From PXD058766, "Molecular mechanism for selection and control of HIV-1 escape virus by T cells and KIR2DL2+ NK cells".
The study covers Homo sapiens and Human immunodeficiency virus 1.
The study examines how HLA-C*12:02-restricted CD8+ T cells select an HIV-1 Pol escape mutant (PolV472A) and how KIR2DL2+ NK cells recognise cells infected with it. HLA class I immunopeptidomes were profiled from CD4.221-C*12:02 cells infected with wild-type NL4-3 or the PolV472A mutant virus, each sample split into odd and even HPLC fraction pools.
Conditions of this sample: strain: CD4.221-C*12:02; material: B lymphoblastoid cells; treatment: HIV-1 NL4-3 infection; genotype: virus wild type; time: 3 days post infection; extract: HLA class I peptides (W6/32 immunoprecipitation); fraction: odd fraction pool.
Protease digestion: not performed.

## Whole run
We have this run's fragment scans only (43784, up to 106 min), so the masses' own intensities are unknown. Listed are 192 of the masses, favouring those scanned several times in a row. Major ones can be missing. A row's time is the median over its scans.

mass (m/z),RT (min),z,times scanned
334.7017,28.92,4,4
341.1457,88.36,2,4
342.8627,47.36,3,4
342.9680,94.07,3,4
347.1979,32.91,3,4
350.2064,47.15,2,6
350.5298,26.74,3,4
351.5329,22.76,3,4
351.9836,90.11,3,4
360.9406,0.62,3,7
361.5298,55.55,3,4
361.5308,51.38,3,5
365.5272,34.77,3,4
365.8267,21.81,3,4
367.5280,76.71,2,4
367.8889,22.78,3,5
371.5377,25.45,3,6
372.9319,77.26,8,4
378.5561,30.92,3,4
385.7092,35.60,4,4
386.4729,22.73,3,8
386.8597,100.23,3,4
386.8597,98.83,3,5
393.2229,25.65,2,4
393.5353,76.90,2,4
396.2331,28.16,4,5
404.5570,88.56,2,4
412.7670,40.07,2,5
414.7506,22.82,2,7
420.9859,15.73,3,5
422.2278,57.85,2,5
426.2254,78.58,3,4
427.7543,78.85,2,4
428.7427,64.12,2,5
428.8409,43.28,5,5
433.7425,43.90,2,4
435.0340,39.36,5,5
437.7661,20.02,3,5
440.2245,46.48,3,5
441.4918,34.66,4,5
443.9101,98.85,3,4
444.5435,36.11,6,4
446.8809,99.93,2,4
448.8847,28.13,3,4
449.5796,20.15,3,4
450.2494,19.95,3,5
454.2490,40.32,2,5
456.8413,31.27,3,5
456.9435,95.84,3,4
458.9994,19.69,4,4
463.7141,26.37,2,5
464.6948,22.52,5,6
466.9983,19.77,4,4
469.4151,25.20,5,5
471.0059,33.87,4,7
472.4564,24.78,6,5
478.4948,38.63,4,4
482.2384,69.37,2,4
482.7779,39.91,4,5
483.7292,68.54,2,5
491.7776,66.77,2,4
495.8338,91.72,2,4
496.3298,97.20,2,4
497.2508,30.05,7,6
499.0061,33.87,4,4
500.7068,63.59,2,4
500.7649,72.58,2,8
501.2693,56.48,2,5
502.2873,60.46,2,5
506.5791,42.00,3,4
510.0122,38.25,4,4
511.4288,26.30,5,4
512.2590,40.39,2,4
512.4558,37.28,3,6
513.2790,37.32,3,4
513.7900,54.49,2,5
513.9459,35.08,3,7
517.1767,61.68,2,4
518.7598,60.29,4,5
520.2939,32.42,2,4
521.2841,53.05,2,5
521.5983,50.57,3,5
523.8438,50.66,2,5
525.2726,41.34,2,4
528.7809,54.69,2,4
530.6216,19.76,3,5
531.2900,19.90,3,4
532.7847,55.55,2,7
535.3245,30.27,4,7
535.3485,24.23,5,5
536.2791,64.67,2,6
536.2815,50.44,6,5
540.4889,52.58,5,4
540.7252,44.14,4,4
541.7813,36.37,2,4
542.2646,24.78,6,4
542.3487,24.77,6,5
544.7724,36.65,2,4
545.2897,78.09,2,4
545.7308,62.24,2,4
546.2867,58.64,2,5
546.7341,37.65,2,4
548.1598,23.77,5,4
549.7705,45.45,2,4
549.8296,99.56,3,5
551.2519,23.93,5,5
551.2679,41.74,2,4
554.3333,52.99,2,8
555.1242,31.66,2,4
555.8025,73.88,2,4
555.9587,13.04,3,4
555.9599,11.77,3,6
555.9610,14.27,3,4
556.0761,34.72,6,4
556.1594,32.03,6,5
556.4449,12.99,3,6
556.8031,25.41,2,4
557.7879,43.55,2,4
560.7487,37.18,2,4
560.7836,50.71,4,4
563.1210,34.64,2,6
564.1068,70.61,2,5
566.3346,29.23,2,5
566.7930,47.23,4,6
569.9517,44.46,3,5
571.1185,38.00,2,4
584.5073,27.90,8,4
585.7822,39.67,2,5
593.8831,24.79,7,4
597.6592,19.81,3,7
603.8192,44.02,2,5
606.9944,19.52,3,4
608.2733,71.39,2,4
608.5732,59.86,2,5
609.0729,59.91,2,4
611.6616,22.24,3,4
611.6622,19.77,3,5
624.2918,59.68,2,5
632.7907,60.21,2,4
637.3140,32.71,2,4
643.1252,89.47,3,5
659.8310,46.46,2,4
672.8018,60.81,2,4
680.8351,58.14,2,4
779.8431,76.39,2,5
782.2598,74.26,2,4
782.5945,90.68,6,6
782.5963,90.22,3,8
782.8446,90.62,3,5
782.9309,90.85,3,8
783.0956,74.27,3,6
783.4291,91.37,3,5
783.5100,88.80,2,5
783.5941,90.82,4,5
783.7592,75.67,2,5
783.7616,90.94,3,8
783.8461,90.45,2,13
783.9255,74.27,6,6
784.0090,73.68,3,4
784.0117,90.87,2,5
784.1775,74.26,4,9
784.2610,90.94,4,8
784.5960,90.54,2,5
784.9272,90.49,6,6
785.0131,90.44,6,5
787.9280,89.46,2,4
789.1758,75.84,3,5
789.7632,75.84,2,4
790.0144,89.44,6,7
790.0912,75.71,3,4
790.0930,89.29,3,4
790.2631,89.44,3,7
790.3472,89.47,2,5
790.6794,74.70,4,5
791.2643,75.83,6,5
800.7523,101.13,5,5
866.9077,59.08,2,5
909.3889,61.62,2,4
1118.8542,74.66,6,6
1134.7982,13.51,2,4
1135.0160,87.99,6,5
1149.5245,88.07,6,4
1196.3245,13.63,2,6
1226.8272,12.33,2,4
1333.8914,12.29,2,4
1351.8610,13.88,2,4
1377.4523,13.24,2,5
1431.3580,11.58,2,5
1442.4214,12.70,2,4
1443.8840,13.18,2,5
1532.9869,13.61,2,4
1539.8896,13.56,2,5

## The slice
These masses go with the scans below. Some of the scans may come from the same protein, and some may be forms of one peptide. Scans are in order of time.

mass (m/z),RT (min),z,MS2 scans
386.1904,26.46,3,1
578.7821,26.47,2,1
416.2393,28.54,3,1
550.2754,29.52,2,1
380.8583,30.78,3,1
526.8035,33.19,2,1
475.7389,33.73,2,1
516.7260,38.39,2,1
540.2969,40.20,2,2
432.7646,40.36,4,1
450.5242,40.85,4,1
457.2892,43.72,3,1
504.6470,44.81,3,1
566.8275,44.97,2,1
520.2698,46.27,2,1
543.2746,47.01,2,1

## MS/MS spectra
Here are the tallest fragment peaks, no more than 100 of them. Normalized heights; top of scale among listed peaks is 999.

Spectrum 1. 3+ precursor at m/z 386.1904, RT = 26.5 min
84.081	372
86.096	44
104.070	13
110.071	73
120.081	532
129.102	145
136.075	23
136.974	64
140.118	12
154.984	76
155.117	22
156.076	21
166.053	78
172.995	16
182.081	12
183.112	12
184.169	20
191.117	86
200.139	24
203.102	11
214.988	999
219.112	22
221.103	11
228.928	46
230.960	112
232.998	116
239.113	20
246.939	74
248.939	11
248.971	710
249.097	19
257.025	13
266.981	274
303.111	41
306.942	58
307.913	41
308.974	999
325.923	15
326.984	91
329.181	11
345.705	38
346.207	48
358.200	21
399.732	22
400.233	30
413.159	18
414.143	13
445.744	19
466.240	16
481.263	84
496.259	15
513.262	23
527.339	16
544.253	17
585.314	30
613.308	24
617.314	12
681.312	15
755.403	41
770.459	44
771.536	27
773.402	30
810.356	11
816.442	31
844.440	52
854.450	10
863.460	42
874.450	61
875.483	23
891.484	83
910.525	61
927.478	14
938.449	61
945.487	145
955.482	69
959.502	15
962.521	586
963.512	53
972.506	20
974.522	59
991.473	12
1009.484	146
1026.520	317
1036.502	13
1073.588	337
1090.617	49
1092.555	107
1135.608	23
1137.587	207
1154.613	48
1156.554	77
Ion assignments:
immonium K-NH3 84.081
immonium L/I 86.096
immonium H 110.071
immonium F 120.081
y1+ 166.053
a2+ 191.117
b2+ 219.112
y2-CH4SO+ 239.113
y2+ 303.111
y3-H2O+ 413.159
y3-NH3+ 414.143
b8++ 496.259
y4+ 544.253
a5+ 585.314
b5+ 613.308
y5-CH4SO+ 617.314
y5+ 681.312
y6+ 810.356
b7+ 854.450
y7-CH4SO+ 874.450
y7+ 938.449
y8-CH4SO+ 945.487
y8-H2O+ 991.473
y8+ 1009.484
prec+ 1156.554
Call: FAKEHLQHM(+15.99) (prob. 0.90)

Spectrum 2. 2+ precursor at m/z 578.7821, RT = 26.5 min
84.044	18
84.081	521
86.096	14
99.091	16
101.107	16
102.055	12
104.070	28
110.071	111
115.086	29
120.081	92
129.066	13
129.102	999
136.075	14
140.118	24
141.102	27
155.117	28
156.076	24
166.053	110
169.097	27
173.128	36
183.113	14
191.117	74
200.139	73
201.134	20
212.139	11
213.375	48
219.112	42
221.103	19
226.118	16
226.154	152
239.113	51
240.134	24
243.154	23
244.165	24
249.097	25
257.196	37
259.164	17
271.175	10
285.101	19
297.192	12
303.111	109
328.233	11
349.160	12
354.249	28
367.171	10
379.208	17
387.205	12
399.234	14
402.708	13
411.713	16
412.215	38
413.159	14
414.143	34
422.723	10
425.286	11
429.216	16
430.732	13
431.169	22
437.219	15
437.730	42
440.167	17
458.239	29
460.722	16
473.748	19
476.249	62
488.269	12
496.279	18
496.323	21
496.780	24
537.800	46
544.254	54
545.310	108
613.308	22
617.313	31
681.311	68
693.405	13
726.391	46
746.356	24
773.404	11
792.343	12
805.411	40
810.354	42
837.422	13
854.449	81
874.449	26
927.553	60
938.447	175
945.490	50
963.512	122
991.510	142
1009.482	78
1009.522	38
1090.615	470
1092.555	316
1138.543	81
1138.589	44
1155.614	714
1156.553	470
The same neutral mass as scan 1, in a different charge state and at about the same time. Recurring here: scan 1's b7+, y1+, y2+, y4+, y5+, y6+, y7+ and y8+.
Ion assignments:
immonium E-H2O 84.044
immonium K-NH3 84.081
immonium L/I 86.096
immonium K 101.107
immonium E 102.055
immonium H 110.071
immonium F 120.081
y1+ 166.053
a2+ 191.117
b2+ 219.112
y2-CH4SO+ 239.113
y2-H2O+ 285.101
y2+ 303.111
y3-CH4SO+ 367.171
int HLQ 379.208
y3-H2O+ 413.159
y3-NH3+ 414.143
y3+ 431.169
b4-H2O+ 458.239
y7-H2O++ 460.722
b4+ 476.249
y4+ 544.254
b5+ 613.308
y5-CH4SO+ 617.313
y5+ 681.311
b6+ 726.391
y6-CH4SO+ 746.356
y6-H2O+ 792.343
y6+ 810.354
b7-NH3+ 837.422
b7+ 854.449
y7-CH4SO+ 874.449
y7+ 938.447
y8-CH4SO+ 945.490
a8+ 963.512
b8+ 991.510
y8+ 1009.482
prec+ 1156.553
Call: FAKEHLQHM(+15.99) (prob. 0.99)

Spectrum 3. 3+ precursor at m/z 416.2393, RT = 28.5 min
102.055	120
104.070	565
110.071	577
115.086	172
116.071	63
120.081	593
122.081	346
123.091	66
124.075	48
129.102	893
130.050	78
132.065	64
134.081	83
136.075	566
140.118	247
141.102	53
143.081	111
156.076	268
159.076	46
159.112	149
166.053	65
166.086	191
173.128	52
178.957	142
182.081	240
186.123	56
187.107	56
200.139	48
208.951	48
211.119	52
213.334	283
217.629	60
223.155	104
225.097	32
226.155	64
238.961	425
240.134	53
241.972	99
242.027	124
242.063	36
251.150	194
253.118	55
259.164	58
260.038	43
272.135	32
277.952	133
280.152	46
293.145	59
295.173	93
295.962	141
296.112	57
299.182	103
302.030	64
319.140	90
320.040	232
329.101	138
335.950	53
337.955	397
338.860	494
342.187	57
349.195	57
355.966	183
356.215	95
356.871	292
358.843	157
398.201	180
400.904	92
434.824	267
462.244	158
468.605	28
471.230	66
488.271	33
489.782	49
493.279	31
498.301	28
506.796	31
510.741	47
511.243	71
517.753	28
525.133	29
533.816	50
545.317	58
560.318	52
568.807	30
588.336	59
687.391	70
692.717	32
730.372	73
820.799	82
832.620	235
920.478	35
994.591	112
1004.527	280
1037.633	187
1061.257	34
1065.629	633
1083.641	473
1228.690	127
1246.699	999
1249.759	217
Ion assignments:
immonium H 110.071
a2+ 115.086
immonium Y 136.075
b2+ 143.081
y1+ 182.081
b5++ 280.152
b3+ 299.182
y2+ 319.140
b4+ 462.244
y4+ 560.318
y9++ 588.336
b6+ 687.391
a9+ 1037.633
b9+ 1065.629
prec+ 1246.699
Call: AARYPKKIHY (prob. 0.99)

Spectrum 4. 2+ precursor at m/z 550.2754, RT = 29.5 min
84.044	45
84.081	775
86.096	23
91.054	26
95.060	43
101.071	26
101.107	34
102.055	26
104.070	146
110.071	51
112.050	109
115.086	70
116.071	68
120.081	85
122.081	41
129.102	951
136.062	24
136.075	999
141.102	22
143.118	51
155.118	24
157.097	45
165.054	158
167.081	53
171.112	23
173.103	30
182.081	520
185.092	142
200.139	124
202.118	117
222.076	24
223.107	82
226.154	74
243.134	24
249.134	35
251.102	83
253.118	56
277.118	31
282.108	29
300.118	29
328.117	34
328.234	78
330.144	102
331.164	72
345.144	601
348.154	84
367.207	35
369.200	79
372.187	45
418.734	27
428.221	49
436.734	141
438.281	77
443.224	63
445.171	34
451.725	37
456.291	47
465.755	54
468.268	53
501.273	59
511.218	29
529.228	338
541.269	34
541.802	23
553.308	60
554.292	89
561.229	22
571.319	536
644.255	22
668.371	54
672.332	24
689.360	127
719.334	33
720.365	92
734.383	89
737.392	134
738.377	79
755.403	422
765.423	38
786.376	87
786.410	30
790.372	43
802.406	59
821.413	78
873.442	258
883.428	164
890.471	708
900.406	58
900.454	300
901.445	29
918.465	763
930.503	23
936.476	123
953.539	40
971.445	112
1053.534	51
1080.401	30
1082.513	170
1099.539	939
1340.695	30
Ion assignments:
immonium Q-NH3 84.044
immonium K-NH3 84.081
immonium Q 101.071
a1+ 101.107
immonium Y 136.075
int PS-CO 157.097
int PS-H2O 167.081
y1+ 182.081
int PS 185.092
b2+ 200.139
int SY-CO 223.107
int SY 251.102
int DPS-H2O 282.108
int DPS 300.118
b3+ 328.234
int PSY-H2O 330.144
y2+ 345.144
int PSY 348.154
b7-H2O++ 369.200
int KQD 372.187
b4-H2O+ 438.281
int AKQD 443.224
b4+ 456.291
y4-H2O+ 511.218
y4+ 529.228
prec-H2O++ 541.269
b5-H2O+ 553.308
b5-NH3+ 554.292
b5+ 571.319
y5+ 644.255
b6+ 668.371
b7-H2O+ 737.392
b7-NH3+ 738.377
b7+ 755.403
a8+ 890.471
y7+ 900.406
b8-H2O+ 900.454
b8-NH3+ 901.445
b8+ 918.465
y8+ 971.445
prec+ 1099.539
Call: KAKQDPSYY (prob. 0.99)

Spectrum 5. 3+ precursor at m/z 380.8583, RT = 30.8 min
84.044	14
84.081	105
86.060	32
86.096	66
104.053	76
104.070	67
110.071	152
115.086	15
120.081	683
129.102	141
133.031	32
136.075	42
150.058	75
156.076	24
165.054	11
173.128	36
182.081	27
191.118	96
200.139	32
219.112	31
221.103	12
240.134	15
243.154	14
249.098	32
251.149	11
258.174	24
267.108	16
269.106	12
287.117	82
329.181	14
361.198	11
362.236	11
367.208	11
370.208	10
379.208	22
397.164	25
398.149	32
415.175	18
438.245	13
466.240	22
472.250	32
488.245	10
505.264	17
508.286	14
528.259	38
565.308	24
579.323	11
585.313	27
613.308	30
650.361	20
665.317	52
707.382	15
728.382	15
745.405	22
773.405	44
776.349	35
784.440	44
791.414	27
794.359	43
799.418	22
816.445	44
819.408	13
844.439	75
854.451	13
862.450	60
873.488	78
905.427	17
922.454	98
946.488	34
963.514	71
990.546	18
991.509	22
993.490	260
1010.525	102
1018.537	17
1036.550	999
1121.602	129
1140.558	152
Compared with scan 1, the neutral mass is about 16.00 Da lighter. The peaks in common include scan 1's b2+, b5+ and b7+. Shifted by that mass: that scan's y1+ to 150.058, y2+ to 287.117, y4+ to 528.259, y5+ to 665.317, y6+ to 794.359.
Ion assignments:
immonium E-H2O 84.044
immonium K-NH3 84.081
immonium L/I 86.096
immonium M 104.053
immonium H 110.071
immonium F 120.081
y1+ 150.058
a2+ 191.118
b2+ 219.112
y2-H2O+ 269.106
y2+ 287.117
int AKE 329.181
int HLQ 379.208
y3-H2O+ 397.164
y3-NH3+ 398.149
y3+ 415.175
int AKEH 466.240
y8-H2O++ 488.245
int KEHL 508.286
y4+ 528.259
a5+ 585.313
b5+ 613.308
y5+ 665.317
y6-H2O+ 776.349
y6+ 794.359
b7+ 854.451
y7-NH3+ 905.427
y7+ 922.454
a8+ 963.514
b8+ 991.509
y8+ 993.490
prec+ 1140.558
Call: FAKEHLQHM (prob. 0.99)

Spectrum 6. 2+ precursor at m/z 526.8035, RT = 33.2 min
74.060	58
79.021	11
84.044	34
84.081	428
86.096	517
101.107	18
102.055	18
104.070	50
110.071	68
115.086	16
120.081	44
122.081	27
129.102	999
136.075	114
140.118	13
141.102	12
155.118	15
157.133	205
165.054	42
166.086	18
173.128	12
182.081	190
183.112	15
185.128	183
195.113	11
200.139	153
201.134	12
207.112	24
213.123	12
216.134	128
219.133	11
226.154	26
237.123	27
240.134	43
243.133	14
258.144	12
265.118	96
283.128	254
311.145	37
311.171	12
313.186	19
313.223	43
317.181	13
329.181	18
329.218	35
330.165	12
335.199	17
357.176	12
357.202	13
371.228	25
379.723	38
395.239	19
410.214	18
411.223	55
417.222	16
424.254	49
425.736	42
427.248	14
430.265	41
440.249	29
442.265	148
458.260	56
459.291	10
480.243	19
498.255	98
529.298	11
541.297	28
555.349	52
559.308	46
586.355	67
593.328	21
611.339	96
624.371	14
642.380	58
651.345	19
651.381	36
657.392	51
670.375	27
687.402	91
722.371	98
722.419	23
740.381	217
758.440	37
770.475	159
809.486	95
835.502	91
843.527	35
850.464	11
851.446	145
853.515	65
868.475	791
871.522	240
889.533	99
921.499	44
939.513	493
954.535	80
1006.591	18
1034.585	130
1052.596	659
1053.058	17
Ion assignments:
immonium T 74.060
immonium E-H2O 84.044
immonium K-NH3 84.081
immonium L/I 86.096
immonium K 101.107
immonium E 102.055
immonium Y 136.075
a2+ 157.133
y1+ 182.081
b2+ 185.128
int AK 200.139
b4-NH3++ 213.123
int SK 216.134
int KE-H2O 240.134
int EL 243.133
int KE 258.144
y2-H2O+ 265.118
y2+ 283.128
int AKE-H2O 311.171
b3+ 313.223
int SKT 317.181
int AKE 329.181
int LSK 329.218
int ELS 330.165
int KEL 371.228
y3+ 411.223
b4-H2O+ 424.254
y7-H2O++ 425.736
int LSKT 430.265
b4+ 442.265
int KELS 458.260
y4-H2O+ 480.243
y4+ 498.255
b5+ 555.349
y5-H2O+ 593.328
y5+ 611.339
b6-H2O+ 624.371
b6+ 642.380
y6-H2O+ 722.371
y6+ 740.381
b7+ 770.475
a8+ 843.527
y7-H2O+ 850.464
y7-NH3+ 851.446
b8-H2O+ 853.515
y7+ 868.475
b8+ 871.522
y8-H2O+ 921.499
y8+ 939.513
prec+ 1052.596
Call: IAKELSKTY (prob. 0.99)

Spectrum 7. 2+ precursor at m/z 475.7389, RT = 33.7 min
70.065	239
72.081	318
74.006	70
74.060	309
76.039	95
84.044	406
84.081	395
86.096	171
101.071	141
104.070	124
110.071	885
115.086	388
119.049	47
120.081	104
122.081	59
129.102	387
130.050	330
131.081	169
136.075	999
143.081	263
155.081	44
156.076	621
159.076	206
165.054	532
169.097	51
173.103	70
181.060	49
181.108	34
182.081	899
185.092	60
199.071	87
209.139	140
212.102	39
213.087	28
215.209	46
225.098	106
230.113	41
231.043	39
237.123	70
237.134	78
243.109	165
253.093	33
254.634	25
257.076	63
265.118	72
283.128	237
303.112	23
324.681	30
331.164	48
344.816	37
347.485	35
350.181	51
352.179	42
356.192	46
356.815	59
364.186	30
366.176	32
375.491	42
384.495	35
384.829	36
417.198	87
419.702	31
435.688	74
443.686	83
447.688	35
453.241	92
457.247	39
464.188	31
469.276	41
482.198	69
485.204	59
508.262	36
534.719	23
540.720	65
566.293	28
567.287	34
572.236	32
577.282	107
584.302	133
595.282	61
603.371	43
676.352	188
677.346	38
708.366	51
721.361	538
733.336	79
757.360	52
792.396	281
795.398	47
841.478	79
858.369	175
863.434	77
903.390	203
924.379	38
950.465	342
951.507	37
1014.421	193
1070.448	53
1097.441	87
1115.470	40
Ion assignments:
immonium L/I 86.096
immonium H 110.071
a2+ 131.081
y1+ 156.076
b2+ 159.076
b3-H2O+ 212.102
y2-H2O+ 225.098
b3+ 230.113
y2+ 243.109
y6-H2O++ 352.179
y3+ 356.192
int HDI 366.176
b5-H2O+ 464.188
y4+ 469.276
b5+ 482.198
y5-H2O+ 566.293
a6+ 567.287
y5+ 584.302
b6+ 595.282
b7+ 708.366
y6+ 721.361
y7+ 792.396
b8+ 795.398
y8+ 863.434
prec+ 950.465
Call: SAAHDILSH (prob. 0.99)

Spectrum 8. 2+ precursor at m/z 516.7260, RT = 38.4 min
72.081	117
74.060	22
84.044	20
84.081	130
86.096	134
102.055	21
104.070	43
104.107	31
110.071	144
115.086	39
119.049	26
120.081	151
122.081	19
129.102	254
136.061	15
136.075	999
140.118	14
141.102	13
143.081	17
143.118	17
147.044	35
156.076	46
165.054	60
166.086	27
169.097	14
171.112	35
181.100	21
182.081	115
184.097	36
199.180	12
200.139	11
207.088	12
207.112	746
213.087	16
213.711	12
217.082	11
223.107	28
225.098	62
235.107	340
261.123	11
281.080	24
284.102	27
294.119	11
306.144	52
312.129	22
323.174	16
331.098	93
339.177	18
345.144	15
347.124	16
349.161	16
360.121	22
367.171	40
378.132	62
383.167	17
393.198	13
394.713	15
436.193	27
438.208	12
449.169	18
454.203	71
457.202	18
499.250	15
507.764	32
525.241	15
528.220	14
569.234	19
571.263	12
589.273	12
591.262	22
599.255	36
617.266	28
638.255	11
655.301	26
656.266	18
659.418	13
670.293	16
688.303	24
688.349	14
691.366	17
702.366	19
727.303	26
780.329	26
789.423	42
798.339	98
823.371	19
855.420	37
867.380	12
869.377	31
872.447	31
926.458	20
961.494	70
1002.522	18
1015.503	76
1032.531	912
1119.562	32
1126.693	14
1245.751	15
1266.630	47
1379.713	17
Ion assignments:
immonium H 110.071
int AA-CO 115.086
immonium Y 136.075
int AA 143.081
y1+ 182.081
int SH-H2O 207.088
a2+ 207.112
int SH 225.098
b2+ 235.107
int SHS-H2O 294.119
b3+ 306.144
int SHS 312.129
y2+ 345.144
int AASH 367.171
int ASHS 383.167
y4+ 569.234
y5-H2O+ 638.255
y5+ 656.266
b7-H2O+ 670.293
b7+ 688.303
y6+ 727.303
y7-H2O+ 780.329
y7+ 798.339
y8+ 869.377
Call: YAAASHSYY (prob. 0.99)

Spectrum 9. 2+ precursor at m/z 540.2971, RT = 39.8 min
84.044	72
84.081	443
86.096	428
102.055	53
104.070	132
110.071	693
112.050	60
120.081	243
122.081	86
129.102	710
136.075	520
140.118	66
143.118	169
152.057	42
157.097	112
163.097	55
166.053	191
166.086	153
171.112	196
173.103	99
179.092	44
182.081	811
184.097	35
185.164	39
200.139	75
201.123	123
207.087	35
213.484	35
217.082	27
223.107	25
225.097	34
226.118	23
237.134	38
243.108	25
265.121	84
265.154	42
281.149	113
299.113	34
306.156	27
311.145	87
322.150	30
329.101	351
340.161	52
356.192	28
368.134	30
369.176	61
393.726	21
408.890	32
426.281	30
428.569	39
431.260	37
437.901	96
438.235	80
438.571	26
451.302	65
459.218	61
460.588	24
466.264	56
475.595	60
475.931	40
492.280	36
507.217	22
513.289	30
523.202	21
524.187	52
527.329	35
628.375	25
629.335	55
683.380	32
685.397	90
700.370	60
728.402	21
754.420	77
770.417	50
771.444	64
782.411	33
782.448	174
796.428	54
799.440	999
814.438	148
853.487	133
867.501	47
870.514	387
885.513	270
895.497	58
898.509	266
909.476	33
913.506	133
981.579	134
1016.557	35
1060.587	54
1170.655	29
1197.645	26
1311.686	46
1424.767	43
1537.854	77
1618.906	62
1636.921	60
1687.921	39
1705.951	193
Ion assignments:
immonium Y 136.075
a2+ 143.118
b2+ 171.112
y1+ 182.081
y2+ 281.149
b4+ 426.281
b5+ 527.329
b6+ 628.375
b7+ 685.397
a8+ 771.444
b8-NH3+ 782.411
b8+ 799.440
a9+ 870.514
b9+ 898.509
y8+ 909.476
Call: VAVRTTGNVY (prob. 0.99)

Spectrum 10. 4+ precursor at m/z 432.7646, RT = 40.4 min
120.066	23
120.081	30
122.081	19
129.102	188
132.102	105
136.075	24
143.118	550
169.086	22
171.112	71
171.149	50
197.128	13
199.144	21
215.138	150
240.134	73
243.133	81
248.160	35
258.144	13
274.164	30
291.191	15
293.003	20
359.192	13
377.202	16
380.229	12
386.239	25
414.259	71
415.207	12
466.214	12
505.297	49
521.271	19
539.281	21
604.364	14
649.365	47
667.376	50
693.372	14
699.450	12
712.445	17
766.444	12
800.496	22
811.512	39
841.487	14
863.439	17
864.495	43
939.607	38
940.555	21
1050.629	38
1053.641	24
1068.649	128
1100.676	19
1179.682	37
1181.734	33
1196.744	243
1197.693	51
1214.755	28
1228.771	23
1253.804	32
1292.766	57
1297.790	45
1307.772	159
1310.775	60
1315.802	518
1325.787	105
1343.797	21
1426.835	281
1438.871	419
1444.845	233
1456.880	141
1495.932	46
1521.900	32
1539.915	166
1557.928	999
Ion assignments:
y1+ 120.066
a2+ 143.118
b2+ 171.112
int LE-CO 215.138
int KE-H2O 240.134
int LE 243.133
y2+ 248.160
int KE 258.144
y3-H2O+ 359.192
y3+ 377.202
int KEK 386.239
y4+ 505.297
y5+ 604.364
y9+ 1100.676
y10+ 1228.771
y11-H2O+ 1297.790
y11+ 1315.802
y12-H2O+ 1426.835
y12+ 1444.845
y13-H2O+ 1539.915
y13+ 1557.928
Call: GILESKRLNLVKEKT (prob. 0.99)

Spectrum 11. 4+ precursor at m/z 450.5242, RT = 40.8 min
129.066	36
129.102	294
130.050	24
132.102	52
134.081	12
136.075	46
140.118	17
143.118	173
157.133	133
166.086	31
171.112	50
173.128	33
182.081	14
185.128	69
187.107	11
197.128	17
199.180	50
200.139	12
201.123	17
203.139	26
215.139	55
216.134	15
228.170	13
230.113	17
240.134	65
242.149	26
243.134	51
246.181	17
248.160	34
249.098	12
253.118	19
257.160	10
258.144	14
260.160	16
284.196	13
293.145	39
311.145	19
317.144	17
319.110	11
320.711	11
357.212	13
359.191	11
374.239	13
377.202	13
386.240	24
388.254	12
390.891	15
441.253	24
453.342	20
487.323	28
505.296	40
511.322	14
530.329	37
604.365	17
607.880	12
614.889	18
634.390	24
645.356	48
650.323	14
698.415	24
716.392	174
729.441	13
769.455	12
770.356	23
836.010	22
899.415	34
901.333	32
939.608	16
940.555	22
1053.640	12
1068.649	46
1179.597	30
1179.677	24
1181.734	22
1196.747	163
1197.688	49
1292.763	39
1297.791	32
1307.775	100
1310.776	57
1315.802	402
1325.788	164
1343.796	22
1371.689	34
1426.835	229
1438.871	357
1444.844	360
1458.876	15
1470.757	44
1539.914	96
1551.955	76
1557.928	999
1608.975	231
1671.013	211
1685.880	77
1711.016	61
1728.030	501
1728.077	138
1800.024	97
Against scan 10, the neutral mass is about 71.04 Da heavier. The peaks in common include that scan's y2+, y3+, y4+, y5+, y11+, y12+ and y13+. Moved by the same mass: that scan's b2+ to 242.149 (b3+ here).
Ion assignments:
b2+ 129.066
int GI-CO 143.118
int GI 171.112
int LE-CO 215.139
int SK 216.134
int VK 228.170
int KE-H2O 240.134
b3+ 242.149
int LE 243.134
y2+ 248.160
int KE 258.144
int GIL 284.196
int VKE 357.212
y3-H2O+ 359.191
y3+ 377.202
int KEK 386.240
y4+ 505.296
y5+ 604.365
y10++ 614.889
y14++ 836.010
y11-H2O+ 1297.791
y11+ 1315.802
y12-H2O+ 1426.835
y12+ 1444.844
y13-H2O+ 1539.914
y13+ 1557.928
y14+ 1671.013
y15-NH3+ 1711.016
y15+ 1728.030
Call: AGILESKRLNLVKEKT (prob. 0.99)

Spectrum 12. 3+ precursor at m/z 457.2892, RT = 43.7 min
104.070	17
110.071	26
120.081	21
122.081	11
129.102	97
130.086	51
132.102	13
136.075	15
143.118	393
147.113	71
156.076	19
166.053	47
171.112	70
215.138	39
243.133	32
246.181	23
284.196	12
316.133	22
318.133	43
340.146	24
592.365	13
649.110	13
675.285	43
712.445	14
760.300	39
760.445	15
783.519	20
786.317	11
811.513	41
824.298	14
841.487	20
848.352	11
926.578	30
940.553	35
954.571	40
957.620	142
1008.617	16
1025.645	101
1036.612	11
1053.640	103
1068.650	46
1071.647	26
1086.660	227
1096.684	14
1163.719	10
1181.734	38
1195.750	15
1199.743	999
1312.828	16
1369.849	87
Compared with scan 10, this peptide measures about 358.18 Da lighter. Shared peaks include scan 10's b2+. Shifted by that mass: scan 10's y4+ to 147.113 (y1+ here), y5+ to 246.181 (y2+ here), y11+ to 957.620 (y8+ here), y12+ to 1086.660 (y9+ here), y13+ to 1199.743 (y10+ here).
Ion assignments:
y1-H2O+ 129.102
y1-NH3+ 130.086
a2+ 143.118
y1+ 147.113
b2+ 171.112
int LE-CO 215.138
int LE 243.133
y2+ 246.181
b3+ 284.196
y8+ 957.620
y9-H2O+ 1068.650
y9+ 1086.660
y10-H2O+ 1181.734
y10+ 1199.743
y11+ 1312.828
prec+ 1369.849
Call: GILESKRLNLVK (prob. 0.99)

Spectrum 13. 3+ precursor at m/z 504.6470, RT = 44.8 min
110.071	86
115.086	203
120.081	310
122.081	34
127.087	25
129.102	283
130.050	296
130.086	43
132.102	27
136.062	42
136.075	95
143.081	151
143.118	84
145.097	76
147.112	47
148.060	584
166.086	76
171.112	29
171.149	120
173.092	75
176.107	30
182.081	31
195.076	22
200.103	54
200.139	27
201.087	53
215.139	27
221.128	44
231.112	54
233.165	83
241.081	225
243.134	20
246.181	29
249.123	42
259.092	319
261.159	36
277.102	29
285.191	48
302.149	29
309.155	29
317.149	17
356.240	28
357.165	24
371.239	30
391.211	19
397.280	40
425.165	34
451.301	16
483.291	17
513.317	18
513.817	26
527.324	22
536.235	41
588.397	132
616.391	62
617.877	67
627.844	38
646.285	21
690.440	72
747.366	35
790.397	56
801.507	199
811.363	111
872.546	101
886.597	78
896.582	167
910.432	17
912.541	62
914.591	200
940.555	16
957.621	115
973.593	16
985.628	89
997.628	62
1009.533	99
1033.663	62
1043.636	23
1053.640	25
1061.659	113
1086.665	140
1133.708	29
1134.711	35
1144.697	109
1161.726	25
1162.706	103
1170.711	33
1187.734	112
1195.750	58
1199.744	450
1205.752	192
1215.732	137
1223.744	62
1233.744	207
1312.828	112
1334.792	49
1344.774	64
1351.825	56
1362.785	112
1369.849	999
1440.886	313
Relative to scan 12, this peptide measures about 142.07 Da heavier. The peaks in common include that scan's y1+, y2+, y8+, y9+, y10+ and y11+.
Ion assignments:
a2+ 115.086
y1-H2O+ 129.102
y1-NH3+ 130.086
b2+ 143.081
y1+ 147.112
b3+ 200.103
y2+ 246.181
y8+ 957.621
y9+ 1086.665
y10+ 1199.744
y11+ 1312.828
y12+ 1369.849
y13+ 1440.886
Call: AAGILESKRLNLVK (prob. 0.99)

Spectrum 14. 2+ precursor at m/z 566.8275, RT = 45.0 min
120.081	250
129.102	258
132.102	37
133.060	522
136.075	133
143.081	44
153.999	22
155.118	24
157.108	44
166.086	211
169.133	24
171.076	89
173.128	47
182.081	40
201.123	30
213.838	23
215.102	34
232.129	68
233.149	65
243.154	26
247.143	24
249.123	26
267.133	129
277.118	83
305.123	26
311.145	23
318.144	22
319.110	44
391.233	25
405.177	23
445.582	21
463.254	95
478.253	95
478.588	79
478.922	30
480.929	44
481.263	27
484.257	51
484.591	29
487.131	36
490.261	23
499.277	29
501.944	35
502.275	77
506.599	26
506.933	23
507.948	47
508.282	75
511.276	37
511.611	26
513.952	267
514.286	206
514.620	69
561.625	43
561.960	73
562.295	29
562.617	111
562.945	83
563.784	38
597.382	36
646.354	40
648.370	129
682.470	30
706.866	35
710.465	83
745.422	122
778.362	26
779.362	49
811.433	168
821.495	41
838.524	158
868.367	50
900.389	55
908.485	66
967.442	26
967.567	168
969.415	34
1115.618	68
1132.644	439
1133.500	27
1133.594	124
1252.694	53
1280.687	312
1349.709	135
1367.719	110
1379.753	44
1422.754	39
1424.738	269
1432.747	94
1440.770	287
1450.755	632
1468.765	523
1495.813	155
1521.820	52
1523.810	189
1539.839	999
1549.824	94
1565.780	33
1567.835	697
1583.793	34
Ion assignments:
immonium F 120.081
y1+ 166.086
y2-H2O+ 277.118
y3-H2O+ 405.177
b5+ 597.382
a6+ 682.470
b6+ 710.465
b7-NH3+ 821.495
b7+ 838.524
b8+ 967.567
prec+ 1132.644
Call: KARQILQEF (prob. 0.90)

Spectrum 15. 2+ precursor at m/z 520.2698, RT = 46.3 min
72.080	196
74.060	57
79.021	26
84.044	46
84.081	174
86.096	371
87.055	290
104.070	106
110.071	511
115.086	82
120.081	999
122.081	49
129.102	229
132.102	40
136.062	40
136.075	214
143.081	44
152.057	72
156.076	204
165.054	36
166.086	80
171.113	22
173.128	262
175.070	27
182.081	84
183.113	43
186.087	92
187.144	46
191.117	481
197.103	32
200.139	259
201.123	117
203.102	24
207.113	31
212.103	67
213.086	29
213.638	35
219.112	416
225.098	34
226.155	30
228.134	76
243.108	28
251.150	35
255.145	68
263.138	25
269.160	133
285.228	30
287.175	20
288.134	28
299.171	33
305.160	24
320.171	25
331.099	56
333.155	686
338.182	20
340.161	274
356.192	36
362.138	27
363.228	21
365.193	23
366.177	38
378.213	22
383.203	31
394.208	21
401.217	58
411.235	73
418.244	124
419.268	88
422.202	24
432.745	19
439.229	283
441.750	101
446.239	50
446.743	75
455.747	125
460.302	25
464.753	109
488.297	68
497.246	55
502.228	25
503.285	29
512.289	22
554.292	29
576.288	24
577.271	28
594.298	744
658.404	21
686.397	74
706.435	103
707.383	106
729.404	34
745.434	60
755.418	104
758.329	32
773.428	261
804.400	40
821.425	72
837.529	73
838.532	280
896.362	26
Ion assignments:
immonium V 72.080
immonium Q-NH3 84.044
immonium L/I 86.096
immonium N 87.055
immonium H 110.071
immonium F 120.081
y1+ 156.076
int AN 186.087
a2+ 191.117
int NL-CO 200.139
int PN 212.103
b2+ 219.112
int NL 228.134
int NQ 243.108
y2+ 255.145
int ANL 299.171
a3+ 305.160
b3+ 333.155
int PNQ 340.161
y3-H2O+ 365.193
y3-NH3+ 366.177
y3+ 383.203
a4+ 418.244
int NLPN 439.229
b4+ 446.239
y4+ 497.246
y5-NH3+ 577.271
y5+ 594.298
y6+ 707.383
y7-NH3+ 804.400
y7+ 821.425
Call: FANLPNQVH (prob. 0.99)

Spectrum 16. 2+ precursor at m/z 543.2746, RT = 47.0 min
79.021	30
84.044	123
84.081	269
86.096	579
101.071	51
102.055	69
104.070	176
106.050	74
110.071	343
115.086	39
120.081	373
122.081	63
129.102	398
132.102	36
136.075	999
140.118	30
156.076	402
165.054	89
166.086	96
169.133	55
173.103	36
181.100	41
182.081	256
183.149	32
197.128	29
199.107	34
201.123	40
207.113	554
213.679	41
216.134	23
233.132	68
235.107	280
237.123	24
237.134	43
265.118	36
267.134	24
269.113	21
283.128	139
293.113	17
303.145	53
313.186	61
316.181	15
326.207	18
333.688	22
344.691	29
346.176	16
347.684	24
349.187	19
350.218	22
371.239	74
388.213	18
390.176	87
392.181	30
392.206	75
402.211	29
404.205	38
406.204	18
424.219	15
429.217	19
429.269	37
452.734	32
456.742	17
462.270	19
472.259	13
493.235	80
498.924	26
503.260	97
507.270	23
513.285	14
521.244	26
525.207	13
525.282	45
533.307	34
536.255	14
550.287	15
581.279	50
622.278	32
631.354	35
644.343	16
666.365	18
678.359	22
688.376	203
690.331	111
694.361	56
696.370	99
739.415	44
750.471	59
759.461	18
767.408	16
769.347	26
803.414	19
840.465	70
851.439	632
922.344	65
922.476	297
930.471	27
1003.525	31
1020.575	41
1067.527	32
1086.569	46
Ion assignments:
immonium K-NH3 84.081
immonium L/I 86.096
immonium H 110.071
immonium F 120.081
immonium Y 136.075
y1+ 156.076
int LS 201.123
a2+ 207.113
b2+ 235.107
y2+ 303.145
y5++ 316.181
y6++ 344.691
int YGK 349.187
y3+ 390.176
b7++ 392.206
y8-H2O++ 452.734
int YGKL 462.270
y4+ 503.260
y5+ 631.354
b6-H2O+ 678.359
y6+ 688.376
b6+ 696.370
y7+ 851.439
y8+ 922.476
b8+ 930.471
Call: YAYGKLSFH (prob. 0.99)

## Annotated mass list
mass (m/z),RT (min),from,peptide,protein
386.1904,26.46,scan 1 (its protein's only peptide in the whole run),FAKEHLQHM(+15.99),SDHAF2 (rests on one peptide)
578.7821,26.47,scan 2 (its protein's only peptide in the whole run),FAKEHLQHM(+15.99),SDHAF2 (rests on one peptide)
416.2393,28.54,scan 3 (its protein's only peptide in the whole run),AARYPKKIHY,CABIN1 (rests on one peptide)
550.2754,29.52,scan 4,KAKQDPSYY,PPIL2
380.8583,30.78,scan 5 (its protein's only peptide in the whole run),FAKEHLQHM,SDHAF2 (rests on one peptide)
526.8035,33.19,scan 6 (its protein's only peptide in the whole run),IAKELSKTY,ZBED1 (rests on one peptide)
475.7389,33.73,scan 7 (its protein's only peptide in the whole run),SAAHDILSH,CLN3 (rests on one peptide)
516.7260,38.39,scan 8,YAAASHSYY,DDX20
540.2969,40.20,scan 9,VAVRTTGNVY,PPIL2
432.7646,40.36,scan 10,GILESKRLNLVKEKT,SLC15A4
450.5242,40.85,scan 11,AGILESKRLNLVKEKT,SLC15A4
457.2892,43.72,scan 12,GILESKRLNLVK,SLC15A4
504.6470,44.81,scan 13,AAGILESKRLNLVK,SLC15A4
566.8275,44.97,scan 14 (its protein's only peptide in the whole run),KARQILQEF,ZBED6 (rests on one peptide)
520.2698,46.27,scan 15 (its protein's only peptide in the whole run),FANLPNQVH,SEPTIN2 (rests on one peptide)
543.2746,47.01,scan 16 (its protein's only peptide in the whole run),YAYGKLSFH,TBRG4 (rests on one peptide)

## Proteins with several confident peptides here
- Scans 4 and 9: 2 peptides of RING-type E3 ubiquitin-protein ligase PPIL2 (PPIL2, Q13356). These scans cover residues 117-126 and 188-196 of its 520 residues.
- Scans 10, 11, 12 and 13: 4 peptides of Solute carrier family 15 member 4 (SLC15A4, Q8N697). These scans cover residues 418-434 of its 577 residues.